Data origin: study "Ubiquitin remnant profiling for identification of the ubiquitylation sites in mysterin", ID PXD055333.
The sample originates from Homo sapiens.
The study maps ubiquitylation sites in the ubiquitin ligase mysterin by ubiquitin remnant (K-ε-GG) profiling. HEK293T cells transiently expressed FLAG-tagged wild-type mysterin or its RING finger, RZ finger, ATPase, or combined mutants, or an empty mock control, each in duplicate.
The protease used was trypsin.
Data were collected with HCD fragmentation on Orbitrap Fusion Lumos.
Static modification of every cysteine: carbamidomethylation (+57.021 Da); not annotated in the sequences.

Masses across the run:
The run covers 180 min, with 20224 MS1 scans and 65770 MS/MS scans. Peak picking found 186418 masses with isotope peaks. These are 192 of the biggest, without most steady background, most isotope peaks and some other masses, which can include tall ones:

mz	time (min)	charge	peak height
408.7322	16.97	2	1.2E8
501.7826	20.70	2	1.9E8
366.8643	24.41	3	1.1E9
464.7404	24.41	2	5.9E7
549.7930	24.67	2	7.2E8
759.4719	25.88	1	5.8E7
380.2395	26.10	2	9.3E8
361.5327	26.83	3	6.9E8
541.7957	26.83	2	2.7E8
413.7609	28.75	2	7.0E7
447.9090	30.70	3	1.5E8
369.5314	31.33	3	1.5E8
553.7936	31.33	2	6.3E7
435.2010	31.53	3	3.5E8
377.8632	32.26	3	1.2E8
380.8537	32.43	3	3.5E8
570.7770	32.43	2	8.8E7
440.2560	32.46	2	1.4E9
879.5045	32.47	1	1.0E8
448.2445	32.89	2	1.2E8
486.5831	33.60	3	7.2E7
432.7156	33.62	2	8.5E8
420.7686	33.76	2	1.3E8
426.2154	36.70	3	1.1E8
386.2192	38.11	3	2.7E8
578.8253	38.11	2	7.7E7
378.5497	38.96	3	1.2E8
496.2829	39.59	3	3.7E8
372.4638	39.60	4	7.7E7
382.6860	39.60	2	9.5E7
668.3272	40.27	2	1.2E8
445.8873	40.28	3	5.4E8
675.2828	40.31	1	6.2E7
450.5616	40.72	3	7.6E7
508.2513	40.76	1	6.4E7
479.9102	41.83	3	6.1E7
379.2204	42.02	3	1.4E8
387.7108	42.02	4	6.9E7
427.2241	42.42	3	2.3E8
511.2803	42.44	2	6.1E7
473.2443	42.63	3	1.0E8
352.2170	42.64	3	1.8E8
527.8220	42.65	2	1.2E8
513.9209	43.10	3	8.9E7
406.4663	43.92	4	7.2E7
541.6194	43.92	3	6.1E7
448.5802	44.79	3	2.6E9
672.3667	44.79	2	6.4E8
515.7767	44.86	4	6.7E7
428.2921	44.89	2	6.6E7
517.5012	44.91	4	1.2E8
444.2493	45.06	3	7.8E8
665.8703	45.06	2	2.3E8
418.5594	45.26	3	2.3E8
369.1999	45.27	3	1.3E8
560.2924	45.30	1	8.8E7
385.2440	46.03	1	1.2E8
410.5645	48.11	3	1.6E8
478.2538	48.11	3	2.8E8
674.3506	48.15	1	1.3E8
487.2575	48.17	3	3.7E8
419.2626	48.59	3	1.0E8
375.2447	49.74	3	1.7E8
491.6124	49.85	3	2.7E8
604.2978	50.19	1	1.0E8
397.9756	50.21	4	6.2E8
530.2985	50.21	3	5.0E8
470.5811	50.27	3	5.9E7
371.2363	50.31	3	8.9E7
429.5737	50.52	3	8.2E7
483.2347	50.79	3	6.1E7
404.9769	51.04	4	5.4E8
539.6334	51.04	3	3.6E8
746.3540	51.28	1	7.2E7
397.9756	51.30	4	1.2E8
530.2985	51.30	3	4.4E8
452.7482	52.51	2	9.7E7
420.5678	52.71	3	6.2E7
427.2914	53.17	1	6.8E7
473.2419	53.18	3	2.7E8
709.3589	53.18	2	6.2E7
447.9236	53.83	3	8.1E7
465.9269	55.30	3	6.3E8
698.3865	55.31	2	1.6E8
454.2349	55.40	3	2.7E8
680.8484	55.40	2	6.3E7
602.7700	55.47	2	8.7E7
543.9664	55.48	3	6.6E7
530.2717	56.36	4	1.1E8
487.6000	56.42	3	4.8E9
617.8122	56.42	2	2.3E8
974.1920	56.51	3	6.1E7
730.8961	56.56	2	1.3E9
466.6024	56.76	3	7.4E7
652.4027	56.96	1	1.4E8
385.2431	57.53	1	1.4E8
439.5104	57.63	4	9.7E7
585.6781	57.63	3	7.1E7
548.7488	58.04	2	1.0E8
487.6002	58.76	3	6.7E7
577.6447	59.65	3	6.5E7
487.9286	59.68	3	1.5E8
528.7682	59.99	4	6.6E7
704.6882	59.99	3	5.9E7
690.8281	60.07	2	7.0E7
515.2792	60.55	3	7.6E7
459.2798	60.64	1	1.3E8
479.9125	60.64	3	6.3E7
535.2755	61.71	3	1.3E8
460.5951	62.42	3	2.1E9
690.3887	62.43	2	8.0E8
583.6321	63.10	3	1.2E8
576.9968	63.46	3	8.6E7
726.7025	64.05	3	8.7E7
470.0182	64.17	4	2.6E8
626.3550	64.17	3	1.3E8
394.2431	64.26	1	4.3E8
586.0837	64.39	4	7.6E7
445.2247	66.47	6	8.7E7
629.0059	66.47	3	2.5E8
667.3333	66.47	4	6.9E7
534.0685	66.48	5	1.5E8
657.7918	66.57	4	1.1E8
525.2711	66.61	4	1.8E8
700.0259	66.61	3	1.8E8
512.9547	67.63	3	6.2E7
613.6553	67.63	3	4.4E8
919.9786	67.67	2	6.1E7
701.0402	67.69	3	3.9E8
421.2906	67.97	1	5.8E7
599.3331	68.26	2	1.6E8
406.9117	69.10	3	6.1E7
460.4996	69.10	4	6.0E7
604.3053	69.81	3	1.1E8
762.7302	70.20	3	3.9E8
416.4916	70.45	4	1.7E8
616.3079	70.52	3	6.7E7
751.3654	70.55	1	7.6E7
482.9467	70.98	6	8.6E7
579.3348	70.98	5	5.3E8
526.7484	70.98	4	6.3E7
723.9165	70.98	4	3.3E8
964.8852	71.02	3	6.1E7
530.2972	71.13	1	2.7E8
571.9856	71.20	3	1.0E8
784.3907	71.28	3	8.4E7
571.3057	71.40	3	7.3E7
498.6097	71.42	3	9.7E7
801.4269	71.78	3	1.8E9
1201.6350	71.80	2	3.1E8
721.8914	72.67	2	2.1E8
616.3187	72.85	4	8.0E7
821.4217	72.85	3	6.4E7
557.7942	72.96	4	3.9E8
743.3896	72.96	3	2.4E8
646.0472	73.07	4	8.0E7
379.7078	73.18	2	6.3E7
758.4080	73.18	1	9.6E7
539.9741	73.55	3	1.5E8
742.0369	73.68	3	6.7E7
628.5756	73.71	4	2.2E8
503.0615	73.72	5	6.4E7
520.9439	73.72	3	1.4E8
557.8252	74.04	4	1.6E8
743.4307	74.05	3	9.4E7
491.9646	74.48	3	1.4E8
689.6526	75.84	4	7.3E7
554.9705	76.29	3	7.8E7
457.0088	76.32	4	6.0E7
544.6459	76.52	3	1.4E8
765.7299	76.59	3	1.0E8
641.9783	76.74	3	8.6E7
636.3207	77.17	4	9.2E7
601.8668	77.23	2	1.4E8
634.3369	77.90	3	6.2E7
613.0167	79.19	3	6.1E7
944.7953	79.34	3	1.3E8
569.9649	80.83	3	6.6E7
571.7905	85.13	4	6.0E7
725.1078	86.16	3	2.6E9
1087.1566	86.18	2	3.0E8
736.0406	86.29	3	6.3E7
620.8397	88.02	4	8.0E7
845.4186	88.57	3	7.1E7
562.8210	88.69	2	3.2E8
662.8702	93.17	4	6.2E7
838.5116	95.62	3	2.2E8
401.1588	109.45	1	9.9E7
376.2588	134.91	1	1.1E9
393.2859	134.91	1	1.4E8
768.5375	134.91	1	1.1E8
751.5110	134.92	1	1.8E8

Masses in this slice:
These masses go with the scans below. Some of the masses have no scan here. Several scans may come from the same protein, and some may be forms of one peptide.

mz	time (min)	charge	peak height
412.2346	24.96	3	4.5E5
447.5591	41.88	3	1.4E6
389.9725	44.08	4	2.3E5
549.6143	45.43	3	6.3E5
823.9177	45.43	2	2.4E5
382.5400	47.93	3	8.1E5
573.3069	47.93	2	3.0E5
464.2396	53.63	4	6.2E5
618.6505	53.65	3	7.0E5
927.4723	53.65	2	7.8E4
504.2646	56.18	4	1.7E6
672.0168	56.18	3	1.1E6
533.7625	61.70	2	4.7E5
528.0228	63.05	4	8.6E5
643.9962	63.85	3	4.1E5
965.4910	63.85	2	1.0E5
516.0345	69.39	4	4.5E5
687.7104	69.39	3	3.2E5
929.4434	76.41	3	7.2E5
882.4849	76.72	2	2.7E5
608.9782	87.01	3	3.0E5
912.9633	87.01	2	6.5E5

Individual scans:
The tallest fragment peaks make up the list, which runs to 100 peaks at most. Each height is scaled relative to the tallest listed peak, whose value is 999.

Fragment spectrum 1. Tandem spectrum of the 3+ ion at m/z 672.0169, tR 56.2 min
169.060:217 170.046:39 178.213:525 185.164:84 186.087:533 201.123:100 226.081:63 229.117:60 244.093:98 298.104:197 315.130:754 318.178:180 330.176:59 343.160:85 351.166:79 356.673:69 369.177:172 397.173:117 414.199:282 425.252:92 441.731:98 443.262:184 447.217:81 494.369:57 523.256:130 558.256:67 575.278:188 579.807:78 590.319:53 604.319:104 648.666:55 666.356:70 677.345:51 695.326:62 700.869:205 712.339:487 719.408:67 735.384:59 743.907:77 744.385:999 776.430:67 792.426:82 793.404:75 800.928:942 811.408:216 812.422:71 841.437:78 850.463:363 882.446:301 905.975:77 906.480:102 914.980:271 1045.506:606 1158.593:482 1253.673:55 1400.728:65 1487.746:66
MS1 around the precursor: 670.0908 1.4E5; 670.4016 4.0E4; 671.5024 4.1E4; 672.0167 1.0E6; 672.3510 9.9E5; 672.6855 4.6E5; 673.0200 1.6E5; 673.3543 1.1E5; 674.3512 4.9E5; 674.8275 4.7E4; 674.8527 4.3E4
Marked peaks:
169.060 b2-NH3
186.087 b2
201.123 int(IS)
226.081 int(NE-H2O)
229.117 int(EV)
244.093 int(NE)
298.104 b3-NH3
315.130 b3
318.178 y3
330.176 int(SK[GG])
343.160 int(NEV)
356.673 y6++
397.173 b4-NH3
414.199 b4
425.252 int(ISK[GG]-H2O)
441.731 y8++
443.262 int(ISK[GG])
447.217 y4
523.256 y9++
558.256 y5-NH3
575.278 y5
700.869 y11++
712.339 y6
735.384 y12-H2O++
744.385 y12++
793.404 y7-H2O
800.928 y13++
811.408 y7
850.463 y14++
882.446 y8
905.975 y15-H2O++
906.480 y15-H2O++ M+1
914.980 y15++
1045.506 y9
1158.593 y10
1400.728 y11
Proposed peptide: ANEVISK[GG]LYAVHQEGNK
Estimated confidence: secure

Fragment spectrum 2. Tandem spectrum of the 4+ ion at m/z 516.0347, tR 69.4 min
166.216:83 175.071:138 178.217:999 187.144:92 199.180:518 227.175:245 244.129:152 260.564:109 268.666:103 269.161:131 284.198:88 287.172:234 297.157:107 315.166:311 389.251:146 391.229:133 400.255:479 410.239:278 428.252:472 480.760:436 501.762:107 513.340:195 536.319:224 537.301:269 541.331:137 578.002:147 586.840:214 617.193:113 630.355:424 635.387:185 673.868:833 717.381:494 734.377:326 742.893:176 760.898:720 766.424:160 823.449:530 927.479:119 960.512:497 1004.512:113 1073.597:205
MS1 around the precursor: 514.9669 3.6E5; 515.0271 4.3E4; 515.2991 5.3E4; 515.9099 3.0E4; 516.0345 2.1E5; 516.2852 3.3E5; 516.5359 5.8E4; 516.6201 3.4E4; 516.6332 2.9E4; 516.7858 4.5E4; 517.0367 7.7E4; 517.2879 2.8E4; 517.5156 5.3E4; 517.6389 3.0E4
Marked peaks:
175.071 int(SS)
199.180 a2
227.175 b2
268.666 y3++
284.198 b3
315.166 int(LGSG)
389.251 y2
400.255 a5
410.239 b5-H2O
428.252 b5
480.760 y7++
513.340 a6
536.319 y3
537.301 y8++
541.331 b6
586.840 y9++
630.355 y10++
635.387 y4
673.868 y11++
717.381 y12++
760.898 y13++
766.424 y5
823.449 y6
960.512 y7
1073.597 y8
Proposed peptide: ILGSGISSSSVLHGMVFK[GG]K
Estimated confidence: secure

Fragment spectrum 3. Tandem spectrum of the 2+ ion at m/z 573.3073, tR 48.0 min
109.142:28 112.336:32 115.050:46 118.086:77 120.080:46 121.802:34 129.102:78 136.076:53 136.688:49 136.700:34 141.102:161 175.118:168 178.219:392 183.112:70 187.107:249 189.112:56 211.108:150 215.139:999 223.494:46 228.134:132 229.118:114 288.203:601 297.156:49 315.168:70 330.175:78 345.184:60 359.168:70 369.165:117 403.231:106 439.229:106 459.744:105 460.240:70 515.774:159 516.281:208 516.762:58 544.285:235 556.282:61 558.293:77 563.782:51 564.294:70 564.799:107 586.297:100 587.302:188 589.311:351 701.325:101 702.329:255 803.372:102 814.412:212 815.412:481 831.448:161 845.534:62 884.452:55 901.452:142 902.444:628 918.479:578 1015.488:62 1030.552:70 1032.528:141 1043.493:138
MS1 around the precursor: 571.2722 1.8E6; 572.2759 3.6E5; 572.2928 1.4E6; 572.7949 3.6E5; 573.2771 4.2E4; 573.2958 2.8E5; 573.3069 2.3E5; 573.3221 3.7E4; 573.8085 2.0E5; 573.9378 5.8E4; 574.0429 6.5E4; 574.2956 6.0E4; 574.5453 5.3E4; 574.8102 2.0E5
Marked peaks:
175.118 y1
211.108 b2-NH3
228.134 b2
288.203 y2
297.156 b3-H2O
315.168 b3
403.231 y3
459.744 y6++
516.762 y7++
564.294 parent-H2O++
564.799 parent-NH3++
589.311 y4
814.412 y5-NH3
831.448 y5
901.452 y6-NH3
918.479 y6
1015.488 y7-NH3
1032.528 y7
Proposed peptide: LNSK[GG]WDLR
Estimated confidence: secure

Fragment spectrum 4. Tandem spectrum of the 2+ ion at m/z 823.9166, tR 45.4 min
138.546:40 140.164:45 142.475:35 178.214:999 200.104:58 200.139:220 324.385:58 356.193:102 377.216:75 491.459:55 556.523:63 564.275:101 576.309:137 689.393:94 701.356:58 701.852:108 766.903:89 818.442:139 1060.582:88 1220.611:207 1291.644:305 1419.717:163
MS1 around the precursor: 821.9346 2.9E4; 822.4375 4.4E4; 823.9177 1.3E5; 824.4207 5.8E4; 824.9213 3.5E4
Marked peaks:
200.104 int(QA)
200.139 a2
356.193 b3
377.216 y3
576.309 y5
689.393 y6
701.356 y11-H2O++
701.852 y11-NH3++
766.903 y12++
818.442 y7
1060.582 y8
1220.611 y9
1291.644 y10
1419.717 y11
Proposed peptide: NIQACK[GG]ELAQTTR
Estimated confidence: secure

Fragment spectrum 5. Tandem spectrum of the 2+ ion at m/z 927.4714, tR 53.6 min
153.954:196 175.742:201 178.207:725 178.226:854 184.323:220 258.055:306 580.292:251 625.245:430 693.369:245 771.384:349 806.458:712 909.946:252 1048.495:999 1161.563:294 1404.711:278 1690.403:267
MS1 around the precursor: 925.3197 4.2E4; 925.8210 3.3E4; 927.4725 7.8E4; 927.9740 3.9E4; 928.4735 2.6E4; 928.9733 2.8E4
Marked peaks:
580.292 b4
625.245 y5
693.369 b5
806.458 b6
1048.495 y9
1161.563 y10
Proposed peptide: K[GG]AHEILPNLVCCSAK
Estimated confidence: probable

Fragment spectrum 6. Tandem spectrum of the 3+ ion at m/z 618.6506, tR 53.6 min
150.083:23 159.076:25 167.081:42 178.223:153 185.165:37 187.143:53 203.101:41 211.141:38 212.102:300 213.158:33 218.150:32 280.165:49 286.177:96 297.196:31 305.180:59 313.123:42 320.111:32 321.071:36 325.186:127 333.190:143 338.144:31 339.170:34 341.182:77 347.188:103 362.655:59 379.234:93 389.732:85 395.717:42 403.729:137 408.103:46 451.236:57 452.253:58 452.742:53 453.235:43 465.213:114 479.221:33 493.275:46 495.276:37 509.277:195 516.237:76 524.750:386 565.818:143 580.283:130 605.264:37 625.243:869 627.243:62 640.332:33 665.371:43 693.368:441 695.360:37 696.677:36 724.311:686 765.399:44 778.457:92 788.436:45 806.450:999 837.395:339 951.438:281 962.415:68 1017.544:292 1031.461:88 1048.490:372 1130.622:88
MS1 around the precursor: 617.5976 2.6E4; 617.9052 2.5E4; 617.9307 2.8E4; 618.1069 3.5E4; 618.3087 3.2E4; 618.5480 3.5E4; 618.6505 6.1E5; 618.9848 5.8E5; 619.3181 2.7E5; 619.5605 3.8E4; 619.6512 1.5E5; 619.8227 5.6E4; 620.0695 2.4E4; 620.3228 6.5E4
Same neutral mass as scan 5, in a different charge state and at about the same time. The peaks in common include that scan's b4, b5, b6, y5 and y9.
Marked peaks:
159.076 int(SA)
185.165 int(LV-CO)
212.102 int(PN)
213.158 int(LV)
218.150 y2
305.180 y3
313.123 y5++
325.186 int(LPN)
338.144 int(AHE)
347.188 b5++
362.655 y6++
403.729 b6++
408.103 int(CCS)
451.236 b3
452.253 b7++
465.213 y4
493.275 int(HEIL)
509.277 b8++
516.237 y9-NH3++
524.750 y9++
565.818 b9++
580.283 b4
625.243 y5
665.371 a5
693.368 b5
695.360 b11++
724.311 y6
778.457 a6
788.436 b6-H2O
806.450 b6
837.395 y7
951.438 y8
1017.544 b8
1031.461 y9-NH3
1048.490 y9
1130.622 b9
Proposed peptide: K[GG]AHEILPNLVCCSAK
Estimated confidence: secure

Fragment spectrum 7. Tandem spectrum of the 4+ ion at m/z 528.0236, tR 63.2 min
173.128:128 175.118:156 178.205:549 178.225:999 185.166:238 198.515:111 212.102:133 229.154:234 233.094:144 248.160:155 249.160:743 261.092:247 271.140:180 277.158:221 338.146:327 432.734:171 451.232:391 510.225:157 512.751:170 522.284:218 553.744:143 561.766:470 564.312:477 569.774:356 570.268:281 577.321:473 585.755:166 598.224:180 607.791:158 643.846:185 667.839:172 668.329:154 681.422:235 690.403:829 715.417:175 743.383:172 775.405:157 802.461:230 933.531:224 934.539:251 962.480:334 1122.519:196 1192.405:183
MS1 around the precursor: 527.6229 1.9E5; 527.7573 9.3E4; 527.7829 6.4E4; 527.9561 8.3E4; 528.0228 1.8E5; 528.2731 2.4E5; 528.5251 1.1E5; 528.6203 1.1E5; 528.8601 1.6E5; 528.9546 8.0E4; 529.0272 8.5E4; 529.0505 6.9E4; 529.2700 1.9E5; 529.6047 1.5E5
Marked peaks:
175.118 y1
338.146 b3
451.232 b4
561.766 y8++
564.312 b5
667.839 y10++
715.417 y5
775.405 b7
802.461 y6
962.480 y7
1122.519 y8
Proposed peptide: AHEILPNLVCCSAK[GG]NLR
Estimated confidence: secure

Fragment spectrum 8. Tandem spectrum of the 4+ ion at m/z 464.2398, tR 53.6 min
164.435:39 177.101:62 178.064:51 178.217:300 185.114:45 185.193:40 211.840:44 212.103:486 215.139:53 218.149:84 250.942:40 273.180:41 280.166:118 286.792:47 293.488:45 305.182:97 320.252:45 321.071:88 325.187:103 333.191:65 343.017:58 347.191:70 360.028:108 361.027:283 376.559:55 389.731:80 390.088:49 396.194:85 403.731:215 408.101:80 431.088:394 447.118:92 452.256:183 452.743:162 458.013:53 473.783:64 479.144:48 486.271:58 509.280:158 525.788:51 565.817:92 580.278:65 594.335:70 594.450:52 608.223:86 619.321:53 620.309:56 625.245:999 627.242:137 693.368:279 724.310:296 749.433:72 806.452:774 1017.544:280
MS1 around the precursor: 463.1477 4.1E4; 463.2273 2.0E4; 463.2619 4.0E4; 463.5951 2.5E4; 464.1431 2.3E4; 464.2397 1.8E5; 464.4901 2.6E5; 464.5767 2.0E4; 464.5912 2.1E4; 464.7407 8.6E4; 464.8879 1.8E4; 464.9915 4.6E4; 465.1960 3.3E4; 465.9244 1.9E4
The same neutral mass as scan 6, in a different charge state and at about the same time. Shared peaks include that scan's b7++, b8, b8++, b9++, y2, y3, y5 and y6.
Marked peaks:
212.103 int(PN)
218.149 y2
305.182 y3
321.071 int(CC)
325.187 int(LPN)
347.191 b5++
390.088 int(CCS-H2O)
403.731 b6++
408.101 int(CCS)
452.256 b7++
509.280 b8++
565.817 b9++
580.278 b4
608.223 y5-NH3
625.245 y5
693.368 b5
724.310 y6
806.452 b6
1017.544 b8
Proposed peptide: K[GG]AHEILPNLVCCSAK
Estimated confidence: secure

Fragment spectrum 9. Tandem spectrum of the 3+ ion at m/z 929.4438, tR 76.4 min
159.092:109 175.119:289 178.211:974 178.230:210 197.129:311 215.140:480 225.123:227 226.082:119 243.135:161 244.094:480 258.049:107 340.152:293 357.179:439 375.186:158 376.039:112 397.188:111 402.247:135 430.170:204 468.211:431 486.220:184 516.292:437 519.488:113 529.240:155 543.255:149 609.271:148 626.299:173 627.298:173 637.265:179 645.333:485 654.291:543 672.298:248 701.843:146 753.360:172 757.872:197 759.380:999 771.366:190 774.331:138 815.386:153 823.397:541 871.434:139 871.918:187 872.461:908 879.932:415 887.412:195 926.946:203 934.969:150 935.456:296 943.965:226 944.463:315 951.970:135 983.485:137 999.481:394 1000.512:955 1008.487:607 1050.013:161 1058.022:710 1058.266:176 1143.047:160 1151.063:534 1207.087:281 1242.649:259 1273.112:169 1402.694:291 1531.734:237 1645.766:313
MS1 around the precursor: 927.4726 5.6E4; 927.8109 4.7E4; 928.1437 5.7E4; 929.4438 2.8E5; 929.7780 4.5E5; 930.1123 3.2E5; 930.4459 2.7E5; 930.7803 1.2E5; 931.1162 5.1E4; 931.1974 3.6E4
Marked peaks:
159.092 imm(W)
175.119 y1
215.140 a2
225.123 b2-H2O
243.135 b2
244.094 int(DQ)
340.152 b3-H2O
357.179 int(LDQ)
402.247 y3
430.170 int(DQW)
468.211 b4-H2O
486.220 b4
516.292 y4
529.240 int(DQWV)
543.255 int(LDQW)
645.333 y5
654.291 b5-H2O
672.298 b5
701.843 y10++
753.360 b6-H2O
759.380 y6
771.366 b6
823.397 y12++
871.434 y13-NH3++
872.461 y7
879.932 y13++
934.969 y14-H2O++
935.456 y14-NH3++
943.965 y14++
944.463 y14++ M+1
983.485 y8-NH3
999.481 y15-H2O++
1000.512 y8
1008.487 y15++
1058.022 y16++
1151.063 y17++
1242.649 y9
1402.694 y10
1531.734 y11
1645.766 y12
Proposed peptide: ELDQWVEQLNECK[GG]QLNENQVR
Estimated confidence: secure

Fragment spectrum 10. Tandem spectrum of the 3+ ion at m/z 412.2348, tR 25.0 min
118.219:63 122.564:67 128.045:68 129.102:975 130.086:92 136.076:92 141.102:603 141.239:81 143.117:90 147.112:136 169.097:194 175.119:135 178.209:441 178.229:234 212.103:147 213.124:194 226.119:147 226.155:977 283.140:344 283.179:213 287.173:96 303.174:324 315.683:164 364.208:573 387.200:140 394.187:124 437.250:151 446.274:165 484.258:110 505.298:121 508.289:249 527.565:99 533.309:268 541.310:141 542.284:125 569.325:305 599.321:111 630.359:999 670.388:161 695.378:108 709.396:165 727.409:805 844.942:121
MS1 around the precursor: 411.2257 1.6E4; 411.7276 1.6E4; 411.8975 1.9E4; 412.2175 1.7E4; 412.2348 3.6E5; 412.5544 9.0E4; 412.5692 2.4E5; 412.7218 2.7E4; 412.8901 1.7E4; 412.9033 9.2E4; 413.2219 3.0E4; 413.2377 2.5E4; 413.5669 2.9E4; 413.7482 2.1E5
Marked peaks:
129.102 y1-H2O
130.086 y1-NH3
141.102 a2
147.112 y1
169.097 b2
212.103 int(GGP)
226.119 b3
226.155 int(PK)
283.140 b4
283.179 int(GPK)
303.174 b7++
315.683 y5++
364.208 y6++
387.200 int(SGK[GG])
446.274 y3
505.298 y9++
508.289 b6
533.309 y4
569.325 y11++
630.359 y5
709.396 y6-H2O
727.409 y6
Proposed peptide: PAGGPKPPSGK[GG]K
Estimated confidence: secure

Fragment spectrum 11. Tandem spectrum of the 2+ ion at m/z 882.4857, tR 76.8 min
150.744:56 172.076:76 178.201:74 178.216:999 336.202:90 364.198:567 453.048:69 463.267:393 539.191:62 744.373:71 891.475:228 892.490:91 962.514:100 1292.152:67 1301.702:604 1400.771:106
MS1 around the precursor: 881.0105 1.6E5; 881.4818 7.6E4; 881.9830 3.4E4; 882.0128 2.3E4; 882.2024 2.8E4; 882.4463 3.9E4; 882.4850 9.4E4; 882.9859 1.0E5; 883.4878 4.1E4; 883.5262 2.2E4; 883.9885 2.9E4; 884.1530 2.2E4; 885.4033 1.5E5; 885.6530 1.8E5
Marked peaks:
336.202 a3
364.198 b3
463.267 b4
744.373 b13-NH3++
891.475 y8
962.514 y9
1301.702 y11
1400.771 y12
Proposed peptide: [Acetyl]-ALHVPK[GG]APGFAQMLK
Estimated confidence: probable

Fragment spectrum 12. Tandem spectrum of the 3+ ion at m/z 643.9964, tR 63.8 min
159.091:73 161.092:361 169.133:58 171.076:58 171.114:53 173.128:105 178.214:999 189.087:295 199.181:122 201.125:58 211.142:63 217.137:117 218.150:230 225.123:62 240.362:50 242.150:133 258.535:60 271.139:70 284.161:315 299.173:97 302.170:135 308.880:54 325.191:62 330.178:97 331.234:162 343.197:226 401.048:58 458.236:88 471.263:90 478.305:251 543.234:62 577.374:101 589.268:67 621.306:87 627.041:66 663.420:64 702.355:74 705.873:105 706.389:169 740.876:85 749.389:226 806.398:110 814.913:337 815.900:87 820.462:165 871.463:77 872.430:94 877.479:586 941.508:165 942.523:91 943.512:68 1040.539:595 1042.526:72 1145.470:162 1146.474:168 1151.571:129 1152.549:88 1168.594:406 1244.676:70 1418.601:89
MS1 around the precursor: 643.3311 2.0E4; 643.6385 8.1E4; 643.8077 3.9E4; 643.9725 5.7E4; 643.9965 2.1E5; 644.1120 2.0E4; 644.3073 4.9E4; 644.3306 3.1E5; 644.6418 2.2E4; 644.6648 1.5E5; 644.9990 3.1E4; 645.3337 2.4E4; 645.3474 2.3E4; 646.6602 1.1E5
Marked peaks:
161.092 a2
171.076 b2-H2O
189.087 b2
201.125 y2-NH3
218.150 y2
284.161 b3-H2O
302.170 b3
330.178 int(SK[GG])
331.234 y3
458.236 int(SK[GG]Q)
478.305 y4
577.374 y5
705.873 y11++
740.876 y12-NH3++
749.389 y12++
806.398 y13-NH3++
814.913 y13++
820.462 y7
871.463 y14++
872.430 b7-H2O
877.479 y8
1040.539 y9
1151.571 y10-NH3
1168.594 y10
Proposed peptide: TSIMSK[GG]QYGNEVFLAK
Estimated confidence: secure

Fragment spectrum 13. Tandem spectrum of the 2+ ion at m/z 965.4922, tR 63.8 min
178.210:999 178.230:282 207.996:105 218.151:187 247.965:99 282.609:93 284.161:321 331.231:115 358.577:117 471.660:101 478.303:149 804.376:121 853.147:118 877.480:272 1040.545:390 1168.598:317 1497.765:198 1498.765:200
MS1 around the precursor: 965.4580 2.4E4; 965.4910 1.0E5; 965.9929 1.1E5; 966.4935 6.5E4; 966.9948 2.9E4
Same neutral mass as scan 12, at another charge and at about the same time. Recurring here: that scan's y2, y3, y4, y8, y9 and y10.
Marked peaks:
218.151 y2
284.161 b3-H2O
331.231 y3
478.303 y4
877.480 y8
1040.545 y9
1168.598 y10
1497.765 y12
1498.765 y12 M+1
Proposed peptide: TSIMSK[GG]QYGNEVFLAK
Estimated confidence: probable

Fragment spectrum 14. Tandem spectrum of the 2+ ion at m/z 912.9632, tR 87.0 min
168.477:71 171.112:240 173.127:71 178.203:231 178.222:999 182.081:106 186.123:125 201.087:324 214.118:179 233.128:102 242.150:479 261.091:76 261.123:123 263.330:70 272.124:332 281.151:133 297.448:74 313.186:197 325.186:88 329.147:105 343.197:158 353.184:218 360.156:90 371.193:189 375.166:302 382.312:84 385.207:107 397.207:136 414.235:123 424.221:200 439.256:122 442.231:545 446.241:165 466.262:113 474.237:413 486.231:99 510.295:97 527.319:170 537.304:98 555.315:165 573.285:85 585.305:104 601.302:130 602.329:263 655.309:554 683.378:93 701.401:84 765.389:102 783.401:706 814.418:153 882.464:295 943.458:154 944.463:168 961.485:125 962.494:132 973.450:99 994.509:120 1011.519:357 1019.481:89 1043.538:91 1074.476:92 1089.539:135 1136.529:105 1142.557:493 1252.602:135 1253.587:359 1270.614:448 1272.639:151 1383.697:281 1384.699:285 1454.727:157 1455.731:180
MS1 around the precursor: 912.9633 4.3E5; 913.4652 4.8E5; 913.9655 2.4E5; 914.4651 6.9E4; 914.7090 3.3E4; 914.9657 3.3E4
Marked peaks:
171.112 b2
182.081 y1
186.123 int(NV-CO)
201.087 int(AE)
214.118 int(NV)
233.128 int(PY-CO)
242.150 b3
261.091 int(ME)
261.123 int(PY)
272.124 int(AEA)
281.151 y2
313.186 int(ALQ)
343.197 a4
353.184 b4-H2O
360.156 int(MEV)
371.193 b4
375.166 int(PYN)
385.207 int(LAEA)
414.235 a5
424.221 b5-H2O
442.231 b5
474.237 int(PYNV)
527.319 a6
537.304 b6-H2O
555.315 b6
655.309 y5
683.378 b7
783.401 y6
814.418 b8
882.464 y7
943.458 b9
944.463 b9 M+1
1011.519 y8
1142.557 y9
1252.602 y10-H2O
1253.587 y10-NH3
1270.614 y10
1383.697 y11
1384.699 y11 M+1
1454.727 y12
1455.731 y12 M+1
Proposed peptide: GLAEALQMEVKPYNVY
Estimated confidence: secure

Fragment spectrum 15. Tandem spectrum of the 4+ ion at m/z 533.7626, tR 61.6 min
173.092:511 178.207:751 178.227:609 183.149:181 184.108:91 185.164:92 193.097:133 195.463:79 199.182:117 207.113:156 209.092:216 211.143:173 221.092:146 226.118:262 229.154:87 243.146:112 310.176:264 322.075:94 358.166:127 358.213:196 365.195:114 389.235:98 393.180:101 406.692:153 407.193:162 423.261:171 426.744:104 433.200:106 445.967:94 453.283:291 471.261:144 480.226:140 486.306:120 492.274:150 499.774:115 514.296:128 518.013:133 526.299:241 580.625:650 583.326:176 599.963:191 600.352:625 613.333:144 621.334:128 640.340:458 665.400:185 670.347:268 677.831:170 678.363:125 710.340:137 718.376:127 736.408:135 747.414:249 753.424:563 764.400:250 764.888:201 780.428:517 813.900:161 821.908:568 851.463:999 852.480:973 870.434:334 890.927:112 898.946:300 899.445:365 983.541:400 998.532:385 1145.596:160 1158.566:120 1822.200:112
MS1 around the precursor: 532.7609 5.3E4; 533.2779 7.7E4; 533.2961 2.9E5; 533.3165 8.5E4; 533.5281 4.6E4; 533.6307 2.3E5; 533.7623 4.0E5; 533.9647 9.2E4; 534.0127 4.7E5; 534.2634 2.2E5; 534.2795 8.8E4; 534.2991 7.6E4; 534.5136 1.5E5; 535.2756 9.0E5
Marked peaks:
173.092 b2
365.195 int(INH)
389.235 y3
393.180 b4
426.744 y7++
492.274 y8++
526.299 y4
580.625 y14+++
613.333 y9++
640.340 y5
736.408 y6-NH3
753.424 y6
764.400 y12++
821.908 y13++
852.480 y7
870.434 y14++
898.946 y15++
899.445 y15++ M+1
983.541 y8
Proposed peptide: TAYGPN[Deamidated]GMNK[GG]MVINHLEK
Estimated confidence: favoured
Not ruled out: TAYGPNGMN[Deamidated]K[GG]MVINHLEK, outside chance

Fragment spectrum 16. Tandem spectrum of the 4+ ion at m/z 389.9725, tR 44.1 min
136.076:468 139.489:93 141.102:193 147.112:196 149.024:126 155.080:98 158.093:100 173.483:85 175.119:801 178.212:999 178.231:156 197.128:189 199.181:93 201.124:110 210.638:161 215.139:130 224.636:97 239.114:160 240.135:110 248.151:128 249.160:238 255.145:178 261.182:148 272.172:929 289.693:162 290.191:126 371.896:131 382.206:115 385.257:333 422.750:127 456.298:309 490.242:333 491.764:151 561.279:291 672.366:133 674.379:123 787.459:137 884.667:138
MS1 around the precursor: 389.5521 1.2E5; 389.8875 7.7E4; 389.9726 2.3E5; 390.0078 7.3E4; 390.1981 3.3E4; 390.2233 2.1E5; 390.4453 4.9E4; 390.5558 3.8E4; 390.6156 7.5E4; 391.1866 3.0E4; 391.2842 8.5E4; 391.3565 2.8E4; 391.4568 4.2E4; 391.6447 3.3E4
Marked peaks:
158.093 y1-NH3
175.119 y1
255.145 y2-NH3
272.172 y2
385.257 y3
456.298 y4
491.764 b8-H2O++
672.366 b4
Proposed peptide: RLCK[GG]TVGATALPR
Estimated confidence: probable

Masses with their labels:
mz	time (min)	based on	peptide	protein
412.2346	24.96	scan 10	PAGGPKPPSGK[GG]K	CCT8
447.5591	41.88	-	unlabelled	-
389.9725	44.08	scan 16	RLCK[GG]TVGATALPR	CCT8
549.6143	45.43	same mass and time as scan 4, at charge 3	NIQACK[GG]ELAQTTR	CCT8
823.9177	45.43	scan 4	NIQACK[GG]ELAQTTR	CCT8
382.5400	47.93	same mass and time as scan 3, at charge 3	LNSK[GG]WDLR	CCT8
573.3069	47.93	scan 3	LNSK[GG]WDLR	CCT8
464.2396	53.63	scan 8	K[GG]AHEILPNLVCCSAK	CCT8
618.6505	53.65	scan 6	K[GG]AHEILPNLVCCSAK	CCT8
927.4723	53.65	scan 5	K[GG]AHEILPNLVCCSAK	CCT8
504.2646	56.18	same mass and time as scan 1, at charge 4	ANEVISK[GG]LYAVHQEGNK	CCT8
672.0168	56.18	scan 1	ANEVISK[GG]LYAVHQEGNK	CCT8
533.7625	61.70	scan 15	TAYGPN[Deamidated]GMNK[GG]MVINHLEK (uncertain)	CCT8
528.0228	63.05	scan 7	AHEILPNLVCCSAK[GG]NLR	CCT8
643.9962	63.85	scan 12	TSIMSK[GG]QYGNEVFLAK	CCT8
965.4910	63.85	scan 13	TSIMSK[GG]QYGNEVFLAK	CCT8
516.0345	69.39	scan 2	ILGSGISSSSVLHGMVFK[GG]K	CCT8
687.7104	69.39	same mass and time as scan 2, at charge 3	ILGSGISSSSVLHGMVFK[GG]K	CCT8
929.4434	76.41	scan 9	ELDQWVEQLNECK[GG]QLNENQVR	PPP2CB
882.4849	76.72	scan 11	[Acetyl]-ALHVPK[GG]APGFAQMLK	CCT8
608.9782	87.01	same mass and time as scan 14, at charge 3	GLAEALQMEVKPYNVY	KDSR
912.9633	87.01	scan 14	GLAEALQMEVKPYNVY	KDSR

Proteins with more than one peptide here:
- Scans 1, 2, 3, 4, 5, 6, 7, 8, 10, 11, 12, 13, 15 and 16: 11 peptides of T-complex protein 1 subunit theta (CCT8, P50990). These scans cover residues 2-16, 32-62, 138-155, 166-181, 207-225, 315-335, 460-476 and 529-540 of its 548 residues.